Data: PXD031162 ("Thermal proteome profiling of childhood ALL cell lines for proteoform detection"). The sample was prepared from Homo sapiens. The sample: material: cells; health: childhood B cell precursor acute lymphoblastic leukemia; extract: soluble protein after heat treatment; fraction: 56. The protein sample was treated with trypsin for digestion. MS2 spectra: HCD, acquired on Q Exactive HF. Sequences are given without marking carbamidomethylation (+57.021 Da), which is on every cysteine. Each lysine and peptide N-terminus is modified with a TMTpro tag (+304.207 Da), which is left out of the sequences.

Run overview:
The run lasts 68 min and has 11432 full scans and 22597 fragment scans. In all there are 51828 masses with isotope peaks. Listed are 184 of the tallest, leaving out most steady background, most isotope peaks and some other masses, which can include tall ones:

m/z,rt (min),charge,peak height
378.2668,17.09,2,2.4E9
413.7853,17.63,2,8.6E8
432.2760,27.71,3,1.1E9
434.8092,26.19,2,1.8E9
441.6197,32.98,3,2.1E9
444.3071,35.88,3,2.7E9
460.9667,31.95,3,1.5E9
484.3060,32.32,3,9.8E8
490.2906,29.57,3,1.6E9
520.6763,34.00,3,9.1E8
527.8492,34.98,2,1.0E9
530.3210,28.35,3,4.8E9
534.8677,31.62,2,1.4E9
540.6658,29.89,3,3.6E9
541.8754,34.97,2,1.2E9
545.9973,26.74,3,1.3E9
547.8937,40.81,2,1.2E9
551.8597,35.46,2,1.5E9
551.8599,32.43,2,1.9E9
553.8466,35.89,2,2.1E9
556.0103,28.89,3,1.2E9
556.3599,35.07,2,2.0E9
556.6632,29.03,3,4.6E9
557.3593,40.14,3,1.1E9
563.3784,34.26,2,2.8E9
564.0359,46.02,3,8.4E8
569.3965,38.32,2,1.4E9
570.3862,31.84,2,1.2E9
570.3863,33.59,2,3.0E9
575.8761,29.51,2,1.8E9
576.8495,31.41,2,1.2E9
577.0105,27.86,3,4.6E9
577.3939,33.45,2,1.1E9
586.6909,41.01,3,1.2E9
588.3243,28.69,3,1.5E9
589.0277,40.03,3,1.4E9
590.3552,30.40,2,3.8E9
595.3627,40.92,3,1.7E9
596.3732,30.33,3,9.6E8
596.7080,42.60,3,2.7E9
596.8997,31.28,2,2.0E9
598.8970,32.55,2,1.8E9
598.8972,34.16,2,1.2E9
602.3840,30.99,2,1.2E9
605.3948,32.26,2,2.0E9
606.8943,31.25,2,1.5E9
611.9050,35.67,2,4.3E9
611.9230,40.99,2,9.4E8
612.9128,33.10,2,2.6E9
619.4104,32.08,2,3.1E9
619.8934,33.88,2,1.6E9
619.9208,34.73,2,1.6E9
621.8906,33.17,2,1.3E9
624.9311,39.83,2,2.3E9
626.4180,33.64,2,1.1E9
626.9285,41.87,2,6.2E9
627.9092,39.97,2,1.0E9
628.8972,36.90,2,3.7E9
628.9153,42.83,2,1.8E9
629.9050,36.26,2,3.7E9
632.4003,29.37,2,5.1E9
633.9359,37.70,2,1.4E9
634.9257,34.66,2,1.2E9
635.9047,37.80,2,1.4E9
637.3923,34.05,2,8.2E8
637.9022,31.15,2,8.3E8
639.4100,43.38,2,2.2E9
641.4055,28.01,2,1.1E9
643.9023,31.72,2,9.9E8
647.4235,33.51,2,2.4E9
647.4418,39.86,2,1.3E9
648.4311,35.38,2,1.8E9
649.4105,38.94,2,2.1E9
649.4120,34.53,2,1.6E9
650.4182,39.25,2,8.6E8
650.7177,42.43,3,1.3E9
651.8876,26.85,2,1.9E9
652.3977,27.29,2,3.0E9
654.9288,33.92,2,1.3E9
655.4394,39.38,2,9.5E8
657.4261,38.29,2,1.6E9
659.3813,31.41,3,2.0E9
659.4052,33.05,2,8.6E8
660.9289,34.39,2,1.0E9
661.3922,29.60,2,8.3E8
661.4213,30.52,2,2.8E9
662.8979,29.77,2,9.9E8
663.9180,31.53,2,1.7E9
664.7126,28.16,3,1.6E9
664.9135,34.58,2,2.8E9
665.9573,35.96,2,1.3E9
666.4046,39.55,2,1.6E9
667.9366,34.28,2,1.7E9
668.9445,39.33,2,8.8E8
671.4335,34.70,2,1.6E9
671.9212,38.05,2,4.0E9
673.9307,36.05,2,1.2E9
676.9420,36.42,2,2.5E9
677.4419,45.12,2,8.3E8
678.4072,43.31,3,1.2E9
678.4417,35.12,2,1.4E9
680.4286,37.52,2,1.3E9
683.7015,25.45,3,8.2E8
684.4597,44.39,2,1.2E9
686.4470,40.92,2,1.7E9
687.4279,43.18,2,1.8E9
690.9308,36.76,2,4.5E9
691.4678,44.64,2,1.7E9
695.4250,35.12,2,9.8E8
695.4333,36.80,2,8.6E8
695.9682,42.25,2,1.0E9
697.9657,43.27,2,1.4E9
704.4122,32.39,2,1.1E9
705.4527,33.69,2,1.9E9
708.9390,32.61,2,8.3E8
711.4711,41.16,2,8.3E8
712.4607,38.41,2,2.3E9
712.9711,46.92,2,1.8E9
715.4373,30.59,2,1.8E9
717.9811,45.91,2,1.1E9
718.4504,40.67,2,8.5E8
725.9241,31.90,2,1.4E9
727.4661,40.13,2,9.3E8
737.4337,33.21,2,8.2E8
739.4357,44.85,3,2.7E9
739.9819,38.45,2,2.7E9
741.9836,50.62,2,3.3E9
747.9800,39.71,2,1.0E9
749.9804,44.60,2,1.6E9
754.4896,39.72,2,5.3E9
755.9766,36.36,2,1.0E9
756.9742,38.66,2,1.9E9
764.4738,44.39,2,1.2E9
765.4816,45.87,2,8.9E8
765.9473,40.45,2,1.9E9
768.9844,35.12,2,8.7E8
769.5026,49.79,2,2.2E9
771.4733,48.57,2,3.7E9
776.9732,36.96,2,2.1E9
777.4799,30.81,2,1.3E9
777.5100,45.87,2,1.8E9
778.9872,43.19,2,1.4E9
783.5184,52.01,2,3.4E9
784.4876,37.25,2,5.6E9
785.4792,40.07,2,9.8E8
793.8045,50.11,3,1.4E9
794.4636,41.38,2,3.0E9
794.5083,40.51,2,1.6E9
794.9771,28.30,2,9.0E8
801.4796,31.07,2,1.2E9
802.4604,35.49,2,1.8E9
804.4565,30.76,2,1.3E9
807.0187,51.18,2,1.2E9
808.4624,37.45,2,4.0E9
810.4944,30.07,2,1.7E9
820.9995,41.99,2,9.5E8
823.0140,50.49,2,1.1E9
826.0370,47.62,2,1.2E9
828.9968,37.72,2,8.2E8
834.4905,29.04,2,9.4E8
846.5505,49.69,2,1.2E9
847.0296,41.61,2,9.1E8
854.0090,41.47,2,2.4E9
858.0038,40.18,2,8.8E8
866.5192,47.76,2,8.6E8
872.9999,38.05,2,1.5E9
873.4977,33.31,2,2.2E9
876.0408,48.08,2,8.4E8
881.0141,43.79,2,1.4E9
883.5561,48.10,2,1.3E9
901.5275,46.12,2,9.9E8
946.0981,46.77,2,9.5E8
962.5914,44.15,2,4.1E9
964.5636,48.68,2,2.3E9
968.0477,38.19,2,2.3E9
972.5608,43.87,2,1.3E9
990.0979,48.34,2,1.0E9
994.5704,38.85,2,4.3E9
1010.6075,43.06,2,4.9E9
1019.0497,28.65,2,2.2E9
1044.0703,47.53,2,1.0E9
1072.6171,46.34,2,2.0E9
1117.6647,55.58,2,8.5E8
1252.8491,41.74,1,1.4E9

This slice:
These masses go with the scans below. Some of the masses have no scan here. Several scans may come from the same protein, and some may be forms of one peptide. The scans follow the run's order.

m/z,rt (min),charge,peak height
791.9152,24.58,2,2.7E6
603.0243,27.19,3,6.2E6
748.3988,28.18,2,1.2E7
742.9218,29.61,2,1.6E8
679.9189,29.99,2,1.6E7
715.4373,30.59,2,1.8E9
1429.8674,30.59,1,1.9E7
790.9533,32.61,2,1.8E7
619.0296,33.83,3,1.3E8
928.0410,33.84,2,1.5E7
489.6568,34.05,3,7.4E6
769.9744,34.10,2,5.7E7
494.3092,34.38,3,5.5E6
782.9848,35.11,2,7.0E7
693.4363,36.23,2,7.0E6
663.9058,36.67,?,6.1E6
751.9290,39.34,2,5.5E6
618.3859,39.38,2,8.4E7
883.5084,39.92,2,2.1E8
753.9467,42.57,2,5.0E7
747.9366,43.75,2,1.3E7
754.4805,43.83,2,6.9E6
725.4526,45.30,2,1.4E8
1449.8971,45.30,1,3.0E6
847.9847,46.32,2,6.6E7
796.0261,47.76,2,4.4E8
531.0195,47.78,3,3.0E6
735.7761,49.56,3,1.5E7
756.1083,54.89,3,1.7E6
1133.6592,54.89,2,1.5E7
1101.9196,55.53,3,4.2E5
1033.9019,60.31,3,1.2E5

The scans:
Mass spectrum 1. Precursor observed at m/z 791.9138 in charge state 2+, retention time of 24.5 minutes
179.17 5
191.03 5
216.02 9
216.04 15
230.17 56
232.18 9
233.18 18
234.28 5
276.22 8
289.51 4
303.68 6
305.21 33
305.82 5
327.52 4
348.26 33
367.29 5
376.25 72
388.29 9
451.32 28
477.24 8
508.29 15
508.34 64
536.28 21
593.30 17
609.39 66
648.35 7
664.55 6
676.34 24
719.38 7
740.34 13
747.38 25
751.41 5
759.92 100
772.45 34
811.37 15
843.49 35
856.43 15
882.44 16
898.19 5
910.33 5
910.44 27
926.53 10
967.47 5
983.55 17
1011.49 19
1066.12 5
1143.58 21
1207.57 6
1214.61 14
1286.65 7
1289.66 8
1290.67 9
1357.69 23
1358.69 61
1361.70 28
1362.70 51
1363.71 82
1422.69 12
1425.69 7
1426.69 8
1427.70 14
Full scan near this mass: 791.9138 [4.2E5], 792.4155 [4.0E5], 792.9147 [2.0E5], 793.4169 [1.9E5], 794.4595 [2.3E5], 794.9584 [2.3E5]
Best match: ACGM(ox)AYTGK - almost certain, 99%
Fragment annotation: 451.32 [y1]; 508.34 [y2]; 609.39 [y3]; 772.45 [y4]; 843.49 [y5]; 1207.57 [y8]; 376.25 [b1]; 536.28 [b2]; 593.30 [b3]; 740.34 [b4]; 811.37 [b5]; 926.53 [y6-64]; 983.55 [y7-64]; 1143.58 [y8-64]; 676.34 [b4-64]; 747.38 [b5-64]; 910.44 [b6-64]; 1011.49 [b7-64]; 348.26 [a1]; 508.29 [a2]; 759.92 [precursor-64(2+)]; 305.21 [intact tag]

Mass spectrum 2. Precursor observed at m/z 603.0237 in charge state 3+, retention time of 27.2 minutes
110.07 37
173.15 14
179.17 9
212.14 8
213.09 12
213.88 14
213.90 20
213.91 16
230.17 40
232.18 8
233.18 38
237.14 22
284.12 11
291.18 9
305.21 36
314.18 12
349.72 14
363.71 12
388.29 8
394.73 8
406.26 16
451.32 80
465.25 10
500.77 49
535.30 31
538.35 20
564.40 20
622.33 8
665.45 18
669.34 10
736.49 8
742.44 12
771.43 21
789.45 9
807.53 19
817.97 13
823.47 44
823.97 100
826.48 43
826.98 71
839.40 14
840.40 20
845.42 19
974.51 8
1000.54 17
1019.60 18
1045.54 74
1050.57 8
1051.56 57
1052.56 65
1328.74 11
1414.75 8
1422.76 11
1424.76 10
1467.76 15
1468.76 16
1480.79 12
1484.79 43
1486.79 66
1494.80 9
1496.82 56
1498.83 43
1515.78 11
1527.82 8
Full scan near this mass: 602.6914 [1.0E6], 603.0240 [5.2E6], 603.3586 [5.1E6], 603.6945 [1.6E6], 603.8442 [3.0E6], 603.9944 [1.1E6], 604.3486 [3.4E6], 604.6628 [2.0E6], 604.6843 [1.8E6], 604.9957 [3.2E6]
Best match: no reliable match

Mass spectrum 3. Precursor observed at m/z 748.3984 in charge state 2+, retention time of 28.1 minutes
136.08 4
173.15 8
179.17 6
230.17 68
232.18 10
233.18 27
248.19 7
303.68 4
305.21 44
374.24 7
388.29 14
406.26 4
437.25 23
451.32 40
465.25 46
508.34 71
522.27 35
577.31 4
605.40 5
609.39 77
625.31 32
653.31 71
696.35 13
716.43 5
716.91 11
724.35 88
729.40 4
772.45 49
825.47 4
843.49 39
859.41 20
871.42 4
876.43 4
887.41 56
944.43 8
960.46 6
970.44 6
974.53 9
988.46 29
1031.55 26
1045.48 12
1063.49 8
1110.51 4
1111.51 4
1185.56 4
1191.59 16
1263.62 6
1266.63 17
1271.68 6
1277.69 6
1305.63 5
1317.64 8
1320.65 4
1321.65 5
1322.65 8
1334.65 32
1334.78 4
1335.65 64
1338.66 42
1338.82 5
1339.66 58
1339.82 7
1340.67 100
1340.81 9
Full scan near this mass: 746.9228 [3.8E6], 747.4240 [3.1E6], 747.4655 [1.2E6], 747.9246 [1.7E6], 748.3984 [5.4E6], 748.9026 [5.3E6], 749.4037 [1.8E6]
Compared with scan 1, the neutral mass is about 87.03 Da lighter. Recurring here: scan 1's y1, y2, y3, y4 and y5. Shifted by that mass: scan 1's b4 to 653.31 (b3 here), b5 to 724.35 (b4 here).
Best match: CGMAYTGK - almost certain, 99%
Fragment annotation: 451.32 [y1]; 508.34 [y2]; 609.39 [y3]; 772.45 [y4]; 843.49 [y5]; 974.53 [y6]; 1031.55 [y7]; 465.25 [b1]; 522.27 [b2]; 653.31 [b3]; 724.35 [b4]; 887.41 [b5]; 988.46 [b6]; 1045.48 [b7]; 970.44 [b6-18]; 437.25 [a1]; 625.31 [a3]; 696.35 [a4]; 859.41 [a5]; 960.46 [a6]; 136.08 [Y immonium]; 305.21 [intact tag]

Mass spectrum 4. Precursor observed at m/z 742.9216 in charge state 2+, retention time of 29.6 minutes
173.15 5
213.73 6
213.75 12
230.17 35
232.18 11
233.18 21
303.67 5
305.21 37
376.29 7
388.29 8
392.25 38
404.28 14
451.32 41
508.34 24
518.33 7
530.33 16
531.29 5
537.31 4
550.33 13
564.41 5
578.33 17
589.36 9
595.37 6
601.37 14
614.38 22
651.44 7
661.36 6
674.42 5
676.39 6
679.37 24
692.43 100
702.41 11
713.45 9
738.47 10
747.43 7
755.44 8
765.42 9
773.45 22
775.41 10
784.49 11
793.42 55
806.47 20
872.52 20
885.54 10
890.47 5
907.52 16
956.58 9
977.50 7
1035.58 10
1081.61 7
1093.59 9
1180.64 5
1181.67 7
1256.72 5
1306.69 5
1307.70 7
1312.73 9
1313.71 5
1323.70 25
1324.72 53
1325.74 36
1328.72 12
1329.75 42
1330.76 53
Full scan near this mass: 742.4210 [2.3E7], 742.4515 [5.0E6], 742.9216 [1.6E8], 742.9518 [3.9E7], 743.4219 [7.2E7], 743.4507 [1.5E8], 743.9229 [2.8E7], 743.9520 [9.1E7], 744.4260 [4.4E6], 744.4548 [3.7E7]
Best match: SWTNPSGK - almost certain, 99%
Fragment annotation: 451.32 [y1]; 508.34 [y2]; 595.37 [y3]; 692.43 [y4]; 806.47 [y5]; 907.52 [y6]; 1093.59 [y7]; 392.25 [b1]; 578.33 [b2]; 679.37 [b3]; 793.42 [b4]; 890.47 [b5]; 977.50 [b6]; 674.42 [y4-18]; 661.36 [b3-18]; 775.41 [b4-18]; 550.33 [a2]; 765.42 [a4]; 305.21 [intact tag]

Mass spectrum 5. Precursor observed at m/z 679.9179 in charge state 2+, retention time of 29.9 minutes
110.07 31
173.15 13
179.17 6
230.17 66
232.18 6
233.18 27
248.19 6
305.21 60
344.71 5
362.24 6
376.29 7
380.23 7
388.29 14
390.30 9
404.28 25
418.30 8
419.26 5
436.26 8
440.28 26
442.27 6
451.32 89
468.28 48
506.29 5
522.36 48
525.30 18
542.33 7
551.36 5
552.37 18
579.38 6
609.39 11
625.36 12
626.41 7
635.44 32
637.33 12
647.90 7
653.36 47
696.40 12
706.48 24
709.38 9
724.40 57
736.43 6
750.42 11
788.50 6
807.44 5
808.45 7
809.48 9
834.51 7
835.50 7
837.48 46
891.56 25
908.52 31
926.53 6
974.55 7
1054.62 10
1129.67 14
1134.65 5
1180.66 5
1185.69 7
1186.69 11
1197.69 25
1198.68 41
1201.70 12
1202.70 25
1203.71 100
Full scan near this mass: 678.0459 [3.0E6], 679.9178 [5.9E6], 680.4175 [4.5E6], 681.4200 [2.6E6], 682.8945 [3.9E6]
Best match: YGQALAK - almost certain, 99%
Fragment annotation: 451.32 [y1]; 522.36 [y2]; 635.44 [y3]; 706.48 [y4]; 891.56 [y6]; 468.28 [b1]; 525.30 [b2]; 653.36 [b3]; 724.40 [b4]; 837.48 [b5]; 908.52 [b6]; 440.28 [a1]; 625.36 [a3]; 696.40 [a4]; 809.48 [a5]; 305.21 [intact tag]

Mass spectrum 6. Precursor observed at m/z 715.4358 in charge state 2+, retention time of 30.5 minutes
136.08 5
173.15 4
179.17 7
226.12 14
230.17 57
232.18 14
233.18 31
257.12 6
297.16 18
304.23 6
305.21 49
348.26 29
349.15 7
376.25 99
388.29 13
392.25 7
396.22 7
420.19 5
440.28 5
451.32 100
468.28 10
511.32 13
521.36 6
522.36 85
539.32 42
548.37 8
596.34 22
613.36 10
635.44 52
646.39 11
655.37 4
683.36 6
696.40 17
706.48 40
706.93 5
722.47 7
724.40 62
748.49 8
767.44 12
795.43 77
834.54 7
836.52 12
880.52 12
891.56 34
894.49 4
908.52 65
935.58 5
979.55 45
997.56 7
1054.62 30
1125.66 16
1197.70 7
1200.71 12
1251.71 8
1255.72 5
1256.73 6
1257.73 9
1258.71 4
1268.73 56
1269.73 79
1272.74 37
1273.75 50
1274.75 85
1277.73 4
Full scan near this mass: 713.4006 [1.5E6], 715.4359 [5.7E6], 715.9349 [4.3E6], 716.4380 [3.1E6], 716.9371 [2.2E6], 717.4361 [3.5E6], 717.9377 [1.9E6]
Relative to scan 5, the neutral mass is about 71.04 Da heavier. Shared peaks include that scan's y1, y2, y3, y4 and y6. Moved by the same mass: scan 5's b1 to 539.32 (b2 here), b2 to 596.34 (b3 here), b3 to 724.40 (b4 here), b4 to 795.43 (b5 here), b5 to 908.52 (b6 here).
Best match: AYGQALAK - almost certain, 99%
Fragment annotation: 451.32 [y1]; 522.36 [y2]; 635.44 [y3]; 706.48 [y4]; 834.54 [y5]; 891.56 [y6]; 1054.62 [y7]; 376.25 [b1]; 539.32 [b2]; 596.34 [b3]; 724.40 [b4]; 795.43 [b5]; 908.52 [b6]; 979.55 [b7]; 348.26 [a1]; 511.32 [a2]; 696.40 [a4]; 767.44 [a5]; 880.52 [a6]; 706.93 [precursor-17(2+)]; 257.12 [int(GQA)]; 349.15 [int(YGQ)]; 420.19 [int(YGQA)]; 136.08 [Y immonium]; 305.21 [intact tag]

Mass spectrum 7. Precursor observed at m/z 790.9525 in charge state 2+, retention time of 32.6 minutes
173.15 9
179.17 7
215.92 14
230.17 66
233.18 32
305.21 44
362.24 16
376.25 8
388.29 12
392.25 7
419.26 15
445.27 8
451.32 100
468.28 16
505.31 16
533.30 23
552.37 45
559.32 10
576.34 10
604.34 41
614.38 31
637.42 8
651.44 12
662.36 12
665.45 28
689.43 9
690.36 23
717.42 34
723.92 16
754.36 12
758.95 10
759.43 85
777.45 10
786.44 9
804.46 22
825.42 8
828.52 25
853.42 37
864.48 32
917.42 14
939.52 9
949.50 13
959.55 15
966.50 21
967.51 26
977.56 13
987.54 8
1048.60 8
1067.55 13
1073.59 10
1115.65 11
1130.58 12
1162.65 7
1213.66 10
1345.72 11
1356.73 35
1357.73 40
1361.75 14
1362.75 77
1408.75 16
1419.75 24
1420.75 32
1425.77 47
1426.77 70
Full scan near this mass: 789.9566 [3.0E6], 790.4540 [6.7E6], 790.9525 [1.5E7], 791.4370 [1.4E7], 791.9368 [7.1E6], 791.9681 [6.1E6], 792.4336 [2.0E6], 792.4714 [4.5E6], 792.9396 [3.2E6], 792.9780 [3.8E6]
Best match: NNALSYYK - almost certain, 99%
Fragment annotation: 451.32 [y1]; 614.38 [y2]; 777.45 [y3]; 864.48 [y4]; 977.56 [y5]; 1048.60 [y6]; 1162.65 [y7]; 419.26 [b1]; 533.30 [b2]; 604.34 [b3]; 717.42 [b4]; 804.46 [b5]; 967.51 [b6]; 1130.58 [b7]; 759.43 [y3-18]; 959.55 [y5-18]; 786.44 [b5-18]; 949.50 [b6-18]; 505.31 [a2]; 576.34 [a3]; 689.43 [a4]; 939.52 [a6]; 305.21 [intact tag]

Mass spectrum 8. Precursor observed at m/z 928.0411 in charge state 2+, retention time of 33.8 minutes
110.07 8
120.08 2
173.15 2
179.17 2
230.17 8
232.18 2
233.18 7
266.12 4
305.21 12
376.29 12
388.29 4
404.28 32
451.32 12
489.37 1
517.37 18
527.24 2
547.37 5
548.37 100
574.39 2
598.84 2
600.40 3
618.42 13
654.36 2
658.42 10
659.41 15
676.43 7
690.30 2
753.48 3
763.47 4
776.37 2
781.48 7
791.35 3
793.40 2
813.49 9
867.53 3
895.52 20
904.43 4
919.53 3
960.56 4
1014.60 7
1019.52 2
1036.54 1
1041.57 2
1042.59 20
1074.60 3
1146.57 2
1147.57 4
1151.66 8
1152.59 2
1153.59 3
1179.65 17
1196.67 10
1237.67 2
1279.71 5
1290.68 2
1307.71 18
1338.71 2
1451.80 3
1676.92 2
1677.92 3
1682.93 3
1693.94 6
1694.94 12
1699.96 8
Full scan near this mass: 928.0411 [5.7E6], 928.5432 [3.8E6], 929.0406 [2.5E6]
Best match: VLTYNFHQPK - almost certain, 99%
Fragment annotation: 451.32 [y1]; 548.37 [y2]; 676.43 [y3]; 813.49 [y4]; 960.56 [y5]; 1074.60 [y6]; 1237.67 [y7]; 1338.71 [y8]; 1451.80 [y9]; 404.28 [b1]; 517.37 [b2]; 618.42 [b3]; 781.48 [b4]; 895.52 [b5]; 1042.59 [b6]; 1179.65 [b7]; 1307.71 [b8]; 654.36 [b8(2+)]; 658.42 [y3-18]; 659.41 [y3-17]; 600.40 [b3-18]; 763.47 [b4-18]; 1290.68 [b8-17]; 376.29 [a1]; 489.37 [a2]; 753.48 [a4]; 867.53 [a5]; 1014.60 [a6]; 1151.66 [a7]; 1279.71 [a8]; 919.53 [precursor-17(2+)]; 266.12 [int(HQ)]; 527.24 [int(NFHQ)]; 110.07 [H immonium]; 120.08 [F immonium]; 305.21 [intact tag]

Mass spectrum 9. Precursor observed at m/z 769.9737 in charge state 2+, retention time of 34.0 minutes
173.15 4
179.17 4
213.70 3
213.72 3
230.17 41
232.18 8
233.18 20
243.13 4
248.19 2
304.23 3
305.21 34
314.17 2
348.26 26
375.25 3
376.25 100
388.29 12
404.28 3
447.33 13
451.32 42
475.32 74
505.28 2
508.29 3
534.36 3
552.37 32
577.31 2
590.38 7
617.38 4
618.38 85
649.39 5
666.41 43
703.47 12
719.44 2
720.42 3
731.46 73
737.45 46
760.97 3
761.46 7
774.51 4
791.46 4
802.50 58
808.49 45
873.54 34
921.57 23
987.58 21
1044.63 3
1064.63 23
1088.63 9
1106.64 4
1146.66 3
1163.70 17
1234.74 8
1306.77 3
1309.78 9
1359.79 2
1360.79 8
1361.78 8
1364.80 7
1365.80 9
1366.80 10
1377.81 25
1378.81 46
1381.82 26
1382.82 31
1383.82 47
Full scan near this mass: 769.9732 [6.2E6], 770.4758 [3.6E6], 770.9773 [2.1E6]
Best match: AVE(me)LAANTK - highly likely, 90%
Fragment annotation: 451.32 [y1]; 552.37 [y2]; 666.41 [y3]; 737.45 [y4]; 808.49 [y5]; 921.57 [y6]; 1064.63 [y7]; 1163.70 [y8]; 376.25 [b1]; 475.32 [b2]; 618.38 [b3]; 731.46 [b4]; 802.50 [b5]; 873.54 [b6]; 987.58 [b7]; 1088.63 [b8]; 534.36 [y2-18]; 649.39 [y3-17]; 719.44 [y4-18]; 720.42 [y4-17]; 791.46 [y5-17]; 1146.66 [y8-17]; 348.26 [a1]; 447.33 [a2]; 590.38 [a3]; 703.47 [a4]; 774.51 [a5]; 760.97 [precursor-18(2+)]; 761.46 [precursor-17(2+)]; 243.13 [int(VE(me))]; 305.21 [intact tag]

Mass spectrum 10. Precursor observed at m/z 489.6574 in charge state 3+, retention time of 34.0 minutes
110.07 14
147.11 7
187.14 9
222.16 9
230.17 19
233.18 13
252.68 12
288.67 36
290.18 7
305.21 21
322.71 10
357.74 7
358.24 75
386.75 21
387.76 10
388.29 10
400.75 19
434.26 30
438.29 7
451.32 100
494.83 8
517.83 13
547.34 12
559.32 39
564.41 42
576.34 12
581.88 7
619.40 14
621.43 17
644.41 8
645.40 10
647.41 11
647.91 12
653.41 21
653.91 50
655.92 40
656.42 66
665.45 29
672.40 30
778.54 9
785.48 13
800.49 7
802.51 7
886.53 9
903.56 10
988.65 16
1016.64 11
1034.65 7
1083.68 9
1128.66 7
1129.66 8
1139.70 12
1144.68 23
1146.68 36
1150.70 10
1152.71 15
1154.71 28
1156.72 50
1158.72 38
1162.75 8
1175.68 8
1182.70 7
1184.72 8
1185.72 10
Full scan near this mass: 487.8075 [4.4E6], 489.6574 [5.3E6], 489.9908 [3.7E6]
Best match: RDLLTLK - almost certain, 98%
Fragment annotation: 451.32 [y1]; 564.41 [y2]; 665.45 [y3]; 778.54 [y4]; 576.34 [b2]; 288.67 [b2(2+)]; 802.51 [b4]; 903.56 [b5]; 1016.64 [b6]; 494.83 [y6-18(2+)]; 559.32 [b2-17]; 672.40 [b3-17]; 785.48 [b4-17]; 886.53 [b5-17]; 988.65 [a6]; 305.21 [intact tag]

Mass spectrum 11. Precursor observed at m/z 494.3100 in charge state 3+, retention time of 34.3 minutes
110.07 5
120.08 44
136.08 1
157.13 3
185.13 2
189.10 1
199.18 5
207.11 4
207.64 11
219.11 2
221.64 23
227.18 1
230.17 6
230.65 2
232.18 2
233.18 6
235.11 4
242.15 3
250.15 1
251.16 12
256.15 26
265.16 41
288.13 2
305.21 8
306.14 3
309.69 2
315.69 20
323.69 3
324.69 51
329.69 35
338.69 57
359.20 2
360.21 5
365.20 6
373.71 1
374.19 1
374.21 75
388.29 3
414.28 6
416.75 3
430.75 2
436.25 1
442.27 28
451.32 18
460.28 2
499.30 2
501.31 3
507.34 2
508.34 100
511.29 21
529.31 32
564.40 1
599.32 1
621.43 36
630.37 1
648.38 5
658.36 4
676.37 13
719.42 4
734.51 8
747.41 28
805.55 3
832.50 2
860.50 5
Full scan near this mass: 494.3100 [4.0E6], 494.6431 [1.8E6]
Best match: HSFALLGK - almost certain, 99%
Fragment annotation: 451.32 [y1]; 508.34 [y2]; 621.43 [y3]; 734.51 [y4]; 805.55 [y5]; 442.27 [b1]; 221.64 [b1(2+)]; 529.31 [b2]; 265.16 [b2(2+)]; 676.37 [b3]; 338.69 [b3(2+)]; 747.41 [b4]; 374.21 [b4(2+)]; 860.50 [b5]; 430.75 [b5(2+)]; 511.29 [b2-18]; 256.15 [b2-18(2+)]; 658.36 [b3-18]; 329.69 [b3-18(2+)]; 365.20 [b4-18(2+)]; 414.28 [a1]; 501.31 [a2]; 648.38 [a3]; 719.42 [a4]; 832.50 [a5]; 157.13 [int(AL-28)]; 185.13 [int(AL)]; 199.18 [int(LL-28)]; 207.11 [int(SF-28)]; 219.11 [int(FA)]; 227.18 [int(LL)]; 235.11 [int(SF)]; 288.13 [int(SFA-18)]; 306.14 [int(SFA)]; 110.07 [H immonium]; 120.08 [F immonium]; 305.21 [intact tag]

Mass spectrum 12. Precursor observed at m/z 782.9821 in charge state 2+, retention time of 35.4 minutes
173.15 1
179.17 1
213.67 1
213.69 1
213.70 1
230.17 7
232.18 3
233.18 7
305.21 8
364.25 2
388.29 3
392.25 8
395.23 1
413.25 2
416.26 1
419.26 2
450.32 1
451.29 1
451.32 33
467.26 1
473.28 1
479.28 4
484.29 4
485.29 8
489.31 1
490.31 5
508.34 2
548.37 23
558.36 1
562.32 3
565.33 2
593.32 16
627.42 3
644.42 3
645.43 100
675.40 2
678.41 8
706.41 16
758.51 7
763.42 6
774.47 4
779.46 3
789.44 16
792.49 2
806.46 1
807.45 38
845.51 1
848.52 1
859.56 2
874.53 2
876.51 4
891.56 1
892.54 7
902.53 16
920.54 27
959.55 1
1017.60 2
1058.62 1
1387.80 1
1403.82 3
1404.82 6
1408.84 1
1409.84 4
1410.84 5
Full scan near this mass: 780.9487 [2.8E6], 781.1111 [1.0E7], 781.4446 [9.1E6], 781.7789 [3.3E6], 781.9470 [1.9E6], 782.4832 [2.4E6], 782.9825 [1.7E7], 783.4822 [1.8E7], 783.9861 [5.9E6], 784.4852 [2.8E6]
Best match: SSNLTLPPK - almost certain, 99%
Fragment annotation: 451.32 [y1]; 548.37 [y2]; 645.43 [y3]; 758.51 [y4]; 859.56 [y5]; 392.25 [b1]; 479.28 [b2]; 593.32 [b3]; 706.41 [b4]; 807.45 [b5]; 920.54 [b6]; 1017.60 [b7]; 627.42 [y3-18]; 789.44 [b5-18]; 902.53 [b6-18]; 364.25 [a1]; 451.29 [a2]; 565.33 [a3]; 678.41 [a4]; 779.46 [a5]; 892.54 [a6]; 774.47 [precursor-17(2+)]; 305.21 [intact tag]

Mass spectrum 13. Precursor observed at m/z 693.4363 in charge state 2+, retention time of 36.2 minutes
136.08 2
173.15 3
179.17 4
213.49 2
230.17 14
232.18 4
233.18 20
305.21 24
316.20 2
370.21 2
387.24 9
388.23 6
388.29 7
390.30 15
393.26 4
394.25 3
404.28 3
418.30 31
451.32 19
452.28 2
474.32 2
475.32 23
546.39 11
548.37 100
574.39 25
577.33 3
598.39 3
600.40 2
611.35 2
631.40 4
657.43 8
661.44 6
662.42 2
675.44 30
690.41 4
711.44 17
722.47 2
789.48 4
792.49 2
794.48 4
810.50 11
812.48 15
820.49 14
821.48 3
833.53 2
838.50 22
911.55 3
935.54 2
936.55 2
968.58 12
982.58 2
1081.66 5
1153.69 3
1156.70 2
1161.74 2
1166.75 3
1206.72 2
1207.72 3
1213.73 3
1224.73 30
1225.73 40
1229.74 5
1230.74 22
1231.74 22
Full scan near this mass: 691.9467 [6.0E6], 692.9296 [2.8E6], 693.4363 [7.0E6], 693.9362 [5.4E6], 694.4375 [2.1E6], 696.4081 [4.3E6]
Best match: LGVTYPK - almost certain, 99%
Fragment annotation: 451.32 [y1]; 548.37 [y2]; 711.44 [y3]; 812.48 [y4]; 911.55 [y5]; 968.58 [y6]; 418.30 [b1]; 475.32 [b2]; 574.39 [b3]; 675.44 [b4]; 838.50 [b5]; 794.48 [y4-18]; 657.43 [b4-18]; 820.49 [b5-18]; 390.30 [a1]; 546.39 [a3]; 810.50 [a5]; 136.08 [Y immonium]; 305.21 [intact tag]

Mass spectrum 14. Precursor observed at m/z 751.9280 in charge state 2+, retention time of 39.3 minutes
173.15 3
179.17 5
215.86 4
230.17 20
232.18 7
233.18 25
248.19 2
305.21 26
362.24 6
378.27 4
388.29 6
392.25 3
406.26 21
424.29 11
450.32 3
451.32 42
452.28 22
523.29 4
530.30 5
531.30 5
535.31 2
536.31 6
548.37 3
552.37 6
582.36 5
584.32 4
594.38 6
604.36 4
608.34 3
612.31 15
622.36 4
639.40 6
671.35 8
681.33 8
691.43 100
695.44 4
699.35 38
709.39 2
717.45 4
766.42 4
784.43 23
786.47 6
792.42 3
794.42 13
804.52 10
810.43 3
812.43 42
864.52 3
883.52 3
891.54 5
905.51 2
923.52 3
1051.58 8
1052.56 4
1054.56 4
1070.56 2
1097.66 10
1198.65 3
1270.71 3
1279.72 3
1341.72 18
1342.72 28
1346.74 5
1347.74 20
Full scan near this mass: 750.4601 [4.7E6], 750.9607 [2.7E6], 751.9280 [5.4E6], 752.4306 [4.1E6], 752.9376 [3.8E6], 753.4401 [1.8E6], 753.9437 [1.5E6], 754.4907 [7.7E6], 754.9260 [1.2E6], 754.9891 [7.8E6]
Best match: FCSLPE(me)K - highly likely, 90%
Fragment annotation: 451.32 [y1]; 594.38 [y2]; 691.43 [y3]; 804.52 [y4]; 891.54 [y5]; 1051.58 [y6]; 452.28 [b1]; 612.31 [b2]; 699.35 [b3]; 812.43 [b4]; 681.33 [b3-18]; 794.42 [b4-18]; 424.29 [a1]; 584.32 [a2]; 671.35 [a3]; 784.43 [a4]; 305.21 [intact tag]

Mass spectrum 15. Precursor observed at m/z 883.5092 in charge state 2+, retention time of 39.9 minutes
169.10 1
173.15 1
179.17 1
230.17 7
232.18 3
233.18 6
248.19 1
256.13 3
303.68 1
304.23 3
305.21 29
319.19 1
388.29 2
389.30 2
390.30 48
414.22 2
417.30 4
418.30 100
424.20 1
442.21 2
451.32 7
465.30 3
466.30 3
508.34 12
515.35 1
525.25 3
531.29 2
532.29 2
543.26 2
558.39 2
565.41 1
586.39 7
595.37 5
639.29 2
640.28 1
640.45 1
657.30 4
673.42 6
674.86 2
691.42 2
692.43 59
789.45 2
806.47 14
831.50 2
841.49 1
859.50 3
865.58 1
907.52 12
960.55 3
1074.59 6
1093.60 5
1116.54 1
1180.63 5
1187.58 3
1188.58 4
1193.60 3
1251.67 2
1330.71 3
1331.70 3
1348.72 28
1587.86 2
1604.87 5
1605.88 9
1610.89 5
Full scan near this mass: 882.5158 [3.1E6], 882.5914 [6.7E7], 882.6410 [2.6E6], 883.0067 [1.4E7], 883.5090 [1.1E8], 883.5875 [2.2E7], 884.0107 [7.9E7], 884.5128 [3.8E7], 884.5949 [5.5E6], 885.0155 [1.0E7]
Relative to scan 4, the neutral mass is about 281.18 Da heavier. Shared peaks include scan 4's y1, y2, y3, y4, y5, y6 and y7. Moved by the same mass: that scan's b1 to 673.42 (b4 here), b2 to 859.50 (b5 here), b3 to 960.55 (b6 here), b4 to 1074.59 (b7 here).
Best match: IPASWTNPSGK - almost certain, 99%
Fragment annotation: 451.32 [y1]; 508.34 [y2]; 595.37 [y3]; 692.43 [y4]; 806.47 [y5]; 907.52 [y6]; 1093.60 [y7]; 1180.63 [y8]; 1251.67 [y9]; 1348.72 [y10]; 674.86 [y10(2+)]; 418.30 [b1]; 515.35 [b2]; 586.39 [b3]; 673.42 [b4]; 859.50 [b5]; 960.55 [b6]; 1074.59 [b7]; 789.45 [y5-17]; 1330.71 [y10-18]; 1331.70 [y10-17]; 841.49 [b5-18]; 390.30 [a1]; 558.39 [a3]; 831.50 [a5]; 169.10 [int(PA)]; 256.13 [int(PAS)]; 442.21 [int(PASW)]; 543.26 [int(PASWT)]; 657.30 [int(PASWTN)]; 305.21 [intact tag]

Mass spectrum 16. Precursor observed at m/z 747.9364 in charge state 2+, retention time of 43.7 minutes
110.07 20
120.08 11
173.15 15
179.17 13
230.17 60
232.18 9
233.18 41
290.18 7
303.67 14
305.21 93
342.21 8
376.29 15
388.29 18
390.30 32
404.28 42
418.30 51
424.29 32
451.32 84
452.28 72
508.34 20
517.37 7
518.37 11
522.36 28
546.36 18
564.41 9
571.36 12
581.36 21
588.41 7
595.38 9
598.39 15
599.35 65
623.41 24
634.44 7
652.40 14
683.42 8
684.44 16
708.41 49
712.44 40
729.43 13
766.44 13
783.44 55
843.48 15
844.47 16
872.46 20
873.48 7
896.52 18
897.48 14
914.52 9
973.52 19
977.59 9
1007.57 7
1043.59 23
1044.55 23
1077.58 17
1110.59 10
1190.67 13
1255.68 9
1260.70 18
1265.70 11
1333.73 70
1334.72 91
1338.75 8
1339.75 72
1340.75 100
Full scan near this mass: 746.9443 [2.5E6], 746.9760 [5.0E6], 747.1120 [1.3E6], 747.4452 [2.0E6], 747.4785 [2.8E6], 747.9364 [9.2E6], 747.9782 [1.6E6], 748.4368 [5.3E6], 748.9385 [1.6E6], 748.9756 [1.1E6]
Best match: IYANMFK - almost certain, 99%
Fragment annotation: 451.32 [y1]; 598.39 [y2]; 729.43 [y3]; 843.48 [y4]; 914.52 [y5]; 1077.58 [y6]; 418.30 [b1]; 581.36 [b2]; 652.40 [b3]; 897.48 [b5]; 1044.55 [b6]; 390.30 [a1]; 120.08 [F immonium]; 305.21 [intact tag]

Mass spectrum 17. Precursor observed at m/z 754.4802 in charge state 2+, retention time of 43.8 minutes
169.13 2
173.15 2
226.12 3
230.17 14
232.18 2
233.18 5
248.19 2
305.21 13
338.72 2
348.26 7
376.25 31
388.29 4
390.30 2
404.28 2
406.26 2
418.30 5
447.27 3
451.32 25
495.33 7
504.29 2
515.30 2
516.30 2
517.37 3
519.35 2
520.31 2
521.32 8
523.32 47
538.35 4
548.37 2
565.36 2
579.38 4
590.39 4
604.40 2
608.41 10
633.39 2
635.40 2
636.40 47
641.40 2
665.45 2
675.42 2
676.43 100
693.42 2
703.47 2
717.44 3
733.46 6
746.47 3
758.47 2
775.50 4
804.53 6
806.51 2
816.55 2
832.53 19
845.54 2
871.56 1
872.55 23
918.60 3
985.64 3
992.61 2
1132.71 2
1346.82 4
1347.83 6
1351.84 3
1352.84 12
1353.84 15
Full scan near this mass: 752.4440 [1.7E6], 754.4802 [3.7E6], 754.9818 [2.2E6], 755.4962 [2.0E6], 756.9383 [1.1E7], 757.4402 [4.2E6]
Best match: AFLPVPQK - almost certain, 99%
Fragment annotation: 451.32 [y1]; 579.38 [y2]; 676.43 [y3]; 775.50 [y4]; 872.55 [y5]; 985.64 [y6]; 1132.71 [y7]; 376.25 [b1]; 523.32 [b2]; 636.40 [b3]; 733.46 [b4]; 832.53 [b5]; 758.47 [y4-17]; 348.26 [a1]; 495.33 [a2]; 608.41 [a3]; 804.53 [a5]; 226.12 [int(PQ)]; 305.21 [intact tag]

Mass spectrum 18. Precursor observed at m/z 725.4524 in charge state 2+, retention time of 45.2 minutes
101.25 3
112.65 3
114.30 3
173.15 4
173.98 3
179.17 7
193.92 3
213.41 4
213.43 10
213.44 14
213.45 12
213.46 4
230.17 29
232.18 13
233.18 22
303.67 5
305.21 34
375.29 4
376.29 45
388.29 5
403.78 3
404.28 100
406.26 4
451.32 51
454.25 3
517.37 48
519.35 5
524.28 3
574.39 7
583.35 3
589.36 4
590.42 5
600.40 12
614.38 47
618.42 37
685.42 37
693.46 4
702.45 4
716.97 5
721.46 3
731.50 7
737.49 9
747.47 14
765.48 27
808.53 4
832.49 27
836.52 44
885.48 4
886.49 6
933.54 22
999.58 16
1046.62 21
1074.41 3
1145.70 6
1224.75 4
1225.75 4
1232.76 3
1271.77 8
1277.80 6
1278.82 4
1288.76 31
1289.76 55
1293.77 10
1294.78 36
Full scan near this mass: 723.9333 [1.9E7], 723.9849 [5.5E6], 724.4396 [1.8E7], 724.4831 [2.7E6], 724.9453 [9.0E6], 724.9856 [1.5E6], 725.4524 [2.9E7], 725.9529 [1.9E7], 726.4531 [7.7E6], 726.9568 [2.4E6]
Best match: VLTFAYK - almost certain, 99%
Fragment annotation: 451.32 [y1]; 614.38 [y2]; 685.42 [y3]; 832.49 [y4]; 933.54 [y5]; 1046.62 [y6]; 404.28 [b1]; 517.37 [b2]; 618.42 [b3]; 765.48 [b4]; 836.52 [b5]; 999.58 [b6]; 600.40 [b3-18]; 747.47 [b4-18]; 376.29 [a1]; 590.42 [a3]; 737.49 [a4]; 808.53 [a5]; 305.21 [intact tag]

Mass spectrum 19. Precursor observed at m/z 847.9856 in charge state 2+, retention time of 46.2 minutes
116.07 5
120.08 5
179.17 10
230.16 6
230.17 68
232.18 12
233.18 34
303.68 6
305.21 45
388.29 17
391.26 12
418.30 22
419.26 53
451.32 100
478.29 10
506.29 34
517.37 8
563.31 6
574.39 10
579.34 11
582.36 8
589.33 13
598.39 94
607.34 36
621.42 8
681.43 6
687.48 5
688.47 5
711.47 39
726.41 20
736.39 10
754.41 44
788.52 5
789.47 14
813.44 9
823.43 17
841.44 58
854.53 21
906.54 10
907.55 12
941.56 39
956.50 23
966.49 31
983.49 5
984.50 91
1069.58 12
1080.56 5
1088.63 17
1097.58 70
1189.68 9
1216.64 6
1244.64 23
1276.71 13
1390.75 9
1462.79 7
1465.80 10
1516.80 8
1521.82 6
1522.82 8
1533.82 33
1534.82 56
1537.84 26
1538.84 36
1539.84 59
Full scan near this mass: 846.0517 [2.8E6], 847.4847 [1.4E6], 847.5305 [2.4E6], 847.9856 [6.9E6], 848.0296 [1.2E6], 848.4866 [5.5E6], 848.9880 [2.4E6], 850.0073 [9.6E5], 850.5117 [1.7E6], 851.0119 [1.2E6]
Best match: NSTFSE(me)IFK - highly likely, 90%
Fragment annotation: 451.32 [y1]; 598.39 [y2]; 711.47 [y3]; 854.53 [y4]; 941.56 [y5]; 1088.63 [y6]; 1189.68 [y7]; 1276.71 [y8]; 419.26 [b1]; 506.29 [b2]; 607.34 [b3]; 754.41 [b4]; 841.44 [b5]; 984.50 [b6]; 1097.58 [b7]; 1244.64 [b8]; 589.33 [b3-18]; 736.39 [b4-18]; 823.43 [b5-18]; 966.49 [b6-18]; 1080.56 [b7-17]; 391.26 [a1]; 478.29 [a2]; 579.34 [a3]; 726.41 [a4]; 813.44 [a5]; 956.50 [a6]; 1069.58 [a7]; 120.08 [F immonium]; 305.21 [intact tag]

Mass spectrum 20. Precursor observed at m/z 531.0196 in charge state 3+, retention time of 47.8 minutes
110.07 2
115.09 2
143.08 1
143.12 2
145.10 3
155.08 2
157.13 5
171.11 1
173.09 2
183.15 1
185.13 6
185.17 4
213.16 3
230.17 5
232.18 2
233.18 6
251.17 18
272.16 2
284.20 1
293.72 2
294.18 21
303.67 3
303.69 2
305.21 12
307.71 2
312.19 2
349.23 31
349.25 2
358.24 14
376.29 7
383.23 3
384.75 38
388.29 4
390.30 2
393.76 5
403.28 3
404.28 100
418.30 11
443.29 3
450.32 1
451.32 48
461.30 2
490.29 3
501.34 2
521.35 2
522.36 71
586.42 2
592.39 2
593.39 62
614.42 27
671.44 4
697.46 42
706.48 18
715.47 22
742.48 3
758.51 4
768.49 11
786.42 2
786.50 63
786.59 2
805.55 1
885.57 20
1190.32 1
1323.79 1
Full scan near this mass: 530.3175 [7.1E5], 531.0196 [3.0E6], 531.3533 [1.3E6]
Best match: VPITAVIAAK - almost certain, 99%
Fragment annotation: 451.32 [y1]; 522.36 [y2]; 593.39 [y3]; 706.48 [y4]; 805.55 [y5]; 403.28 [y5(2+)]; 404.28 [b1]; 501.34 [b2]; 614.42 [b3]; 715.47 [b4]; 786.50 [b5]; 885.57 [b6]; 697.46 [b4-18]; 768.49 [b5-18]; 376.29 [a1]; 586.42 [a3]; 758.51 [a5]; 115.09 [int(AA-28)]; 143.08 [int(AA)]; 143.12 [int(AV-28)]; 145.10 [int(TA-28)]; 155.08 [int(TA-18)]; 157.13 [int(IA-28)]; 171.11 [int(AV)]; 173.09 [int(TA)]; 185.13 [int(IA)]; 185.17 [int(VI-28)]; 213.16 [int(VI)]; 272.16 [int(TAV)]; 284.20 [int(AVI)]; 294.18 [int(PIT-18)]; 312.19 [int(PIT)]; 383.23 [int(PITA)]; 305.21 [intact tag]

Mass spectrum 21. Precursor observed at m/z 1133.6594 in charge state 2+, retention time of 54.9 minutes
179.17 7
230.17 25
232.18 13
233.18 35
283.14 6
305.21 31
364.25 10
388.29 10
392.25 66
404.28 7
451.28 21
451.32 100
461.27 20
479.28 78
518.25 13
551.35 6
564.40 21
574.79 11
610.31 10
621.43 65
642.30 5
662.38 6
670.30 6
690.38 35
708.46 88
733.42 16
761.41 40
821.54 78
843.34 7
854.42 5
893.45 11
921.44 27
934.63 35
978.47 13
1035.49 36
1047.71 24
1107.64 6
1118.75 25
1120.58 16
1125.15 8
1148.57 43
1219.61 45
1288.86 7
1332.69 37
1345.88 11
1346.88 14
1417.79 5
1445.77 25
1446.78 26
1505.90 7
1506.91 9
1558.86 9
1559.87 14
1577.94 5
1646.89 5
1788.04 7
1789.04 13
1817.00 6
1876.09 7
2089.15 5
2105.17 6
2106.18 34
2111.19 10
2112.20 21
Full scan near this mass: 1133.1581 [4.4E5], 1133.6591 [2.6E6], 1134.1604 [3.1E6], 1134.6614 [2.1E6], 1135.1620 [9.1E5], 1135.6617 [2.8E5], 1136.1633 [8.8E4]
Best match: SSPNACGGIALILSGLK - almost certain, 99%
Fragment annotation: 451.32 [y1]; 564.40 [y2]; 621.43 [y3]; 708.46 [y4]; 821.54 [y5]; 934.63 [y6]; 1047.71 [y7]; 1118.75 [y8]; 1288.86 [y10]; 1345.88 [y11]; 1505.90 [y12]; 1788.04 [y15]; 392.25 [b1]; 479.28 [b2]; 690.38 [b4]; 761.41 [b5]; 921.44 [b6]; 978.47 [b7]; 1035.49 [b8]; 1148.57 [b9]; 1219.61 [b10]; 1332.69 [b11]; 1445.77 [b12]; 1558.86 [b13]; 461.27 [b2-18]; 364.25 [a1]; 451.28 [a2]; 662.38 [a4]; 733.42 [a5]; 893.45 [a6]; 1120.58 [a9]; 1417.79 [a12]; 1125.15 [precursor-17(2+)]; 283.14 [int(PNA)]; 305.21 [intact tag]; 1346.88 [y11 13C]; 1446.78 [b12 13C]; 1506.91 [y12 13C]; 1559.87 [b13 13C]; 1789.04 [y15 13C]

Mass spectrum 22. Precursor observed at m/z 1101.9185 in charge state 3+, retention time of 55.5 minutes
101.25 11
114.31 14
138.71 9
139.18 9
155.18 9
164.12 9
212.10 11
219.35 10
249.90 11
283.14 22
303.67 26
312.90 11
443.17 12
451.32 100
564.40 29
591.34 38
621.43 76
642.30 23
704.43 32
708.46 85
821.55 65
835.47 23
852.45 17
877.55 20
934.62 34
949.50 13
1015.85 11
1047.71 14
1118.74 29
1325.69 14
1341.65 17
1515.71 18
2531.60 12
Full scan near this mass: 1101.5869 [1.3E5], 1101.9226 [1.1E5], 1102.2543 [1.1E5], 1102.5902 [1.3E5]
Best match: GTQLMNGTSM(ox)SSPNACGGIALILSGLK isolated at M+1 - highly likely, 95%
Fragment annotation: 451.32 [y1]; 564.40 [y2]; 621.43 [y3]; 708.46 [y4]; 821.55 [y5]; 934.62 [y6]; 1047.71 [y7]; 1118.74 [y8]; 591.34 [b3]; 704.43 [b4]; 835.47 [b5]; 949.50 [b6]; 1341.65 [b10]; 1515.71 [b12]; 212.10 [int(PN)]; 283.14 [int(PNA)]; 443.17 [int(PNAC)]

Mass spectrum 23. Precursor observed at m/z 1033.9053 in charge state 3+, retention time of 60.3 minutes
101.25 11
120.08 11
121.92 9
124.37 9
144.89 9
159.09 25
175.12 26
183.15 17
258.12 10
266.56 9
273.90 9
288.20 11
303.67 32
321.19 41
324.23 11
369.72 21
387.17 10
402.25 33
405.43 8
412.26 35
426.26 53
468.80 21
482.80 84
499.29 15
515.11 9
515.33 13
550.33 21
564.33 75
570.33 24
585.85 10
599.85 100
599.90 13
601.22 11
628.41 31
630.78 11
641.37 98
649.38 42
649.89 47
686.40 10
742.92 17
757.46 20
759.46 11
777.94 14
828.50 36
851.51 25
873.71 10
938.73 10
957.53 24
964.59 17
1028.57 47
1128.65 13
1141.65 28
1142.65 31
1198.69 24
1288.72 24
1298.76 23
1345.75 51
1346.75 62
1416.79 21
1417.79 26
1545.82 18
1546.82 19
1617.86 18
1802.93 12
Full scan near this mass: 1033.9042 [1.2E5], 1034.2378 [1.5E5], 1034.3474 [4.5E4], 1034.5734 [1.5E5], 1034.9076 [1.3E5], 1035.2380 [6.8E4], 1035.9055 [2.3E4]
Best match: GHAAPILYAVWAEAGFLAEAELLNLR - almost certain, 99%
Fragment annotation: 175.12 [y1]; 288.20 [y2]; 402.25 [y3]; 515.33 [y4]; 628.41 [y5]; 757.46 [y6]; 828.50 [y7]; 957.53 [y8]; 1028.57 [y9]; 1141.65 [y10]; 1288.72 [y11]; 1345.75 [y12]; 1416.79 [y13]; 1545.82 [y14]; 499.29 [b2]; 570.33 [b3]; 641.37 [b4]; 321.19 [b4(2+)]; 369.72 [b5(2+)]; 851.51 [b6]; 426.26 [b6(2+)]; 964.59 [b7]; 482.80 [b7(2+)]; 564.33 [b8(2+)]; 1198.69 [b9]; 599.85 [b9(2+)]; 649.38 [b10(2+)]; 777.94 [b12(2+)]; 258.12 [int(WA)]; 324.23 [int(PIL)]; 387.17 [int(WAE)]; 120.08 [F immonium]; 159.09 [W immonium]; 649.89 [b10(2+) 13C]; 1142.65 [y10 13C]; 1346.75 [y12 13C]; 1417.79 [y13 13C]; 1546.82 [y14 13C]

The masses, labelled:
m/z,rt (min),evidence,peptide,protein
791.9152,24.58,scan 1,ACGM(ox)AYTGK,TKT (or a close relative)
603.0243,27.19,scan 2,not assigned,-
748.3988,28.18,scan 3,CGMAYTGK,TKT (or a close relative)
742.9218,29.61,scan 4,SWTNPSGK,TPP2
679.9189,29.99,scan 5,YGQALAK,TKT
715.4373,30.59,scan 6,AYGQALAK,TKT
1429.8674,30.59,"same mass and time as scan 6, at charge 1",AYGQALAK,TKT
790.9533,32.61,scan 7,NNALSYYK,CERT1
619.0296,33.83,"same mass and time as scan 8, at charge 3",VLTYNFHQPK,TPP2
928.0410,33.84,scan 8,VLTYNFHQPK,TPP2
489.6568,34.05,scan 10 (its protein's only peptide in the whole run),RDLLTLK,OTC (rests on one peptide)
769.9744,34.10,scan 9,AVE(me)LAANTK,TKT
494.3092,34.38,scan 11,HSFALLGK,TPP2
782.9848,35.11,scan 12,SSNLTLPPK,TPP2
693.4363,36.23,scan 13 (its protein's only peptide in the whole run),LGVTYPK,UAP1L1 (rests on one peptide)
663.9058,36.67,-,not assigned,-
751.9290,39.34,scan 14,FCSLPE(me)K,TPP2
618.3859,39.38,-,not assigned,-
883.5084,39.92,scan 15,IPASWTNPSGK,TPP2
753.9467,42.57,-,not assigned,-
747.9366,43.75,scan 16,IYANMFK,FKBP5
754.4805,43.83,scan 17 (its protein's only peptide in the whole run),AFLPVPQK,SERGEF (rests on one peptide)
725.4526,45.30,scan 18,VLTFAYK,TPP2
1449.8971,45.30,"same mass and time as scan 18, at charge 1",VLTFAYK,TPP2
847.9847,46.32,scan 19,NSTFSE(me)IFK,TKT
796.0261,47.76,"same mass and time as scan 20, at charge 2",VPITAVIAAK,TPP2
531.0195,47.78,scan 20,VPITAVIAAK,TPP2
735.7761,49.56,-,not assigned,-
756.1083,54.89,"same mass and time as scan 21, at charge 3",SSPNACGGIALILSGLK,TPP2
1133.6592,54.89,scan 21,SSPNACGGIALILSGLK,TPP2
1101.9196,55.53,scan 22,GTQLMNGTSM(ox)SSPNACGGIALILSGLK isolated at M+1,TPP2
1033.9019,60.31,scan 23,GHAAPILYAVWAEAGFLAEAELLNLR,TKT

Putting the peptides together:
- Scans 1, 3, 5, 6, 9, 19 and 23: 7 peptides of Transketolase (TKT, P29401). These scans cover residues 76-101, 132-140, 320-327, 344-352 and 457-465 of its 623 residues. 2 of the peptides could also come from a close relative.
- Scans 4, 8, 11, 12, 14, 15, 18, 20, 21 and 22: 10 peptides of Tripeptidyl-peptidase 2 (TPP2, P29144). These scans cover residues 99-109, 441-467, 629-638, 709-715, 823-832, 926-933, 936-944 and 1181-1187 of its 1249 residues.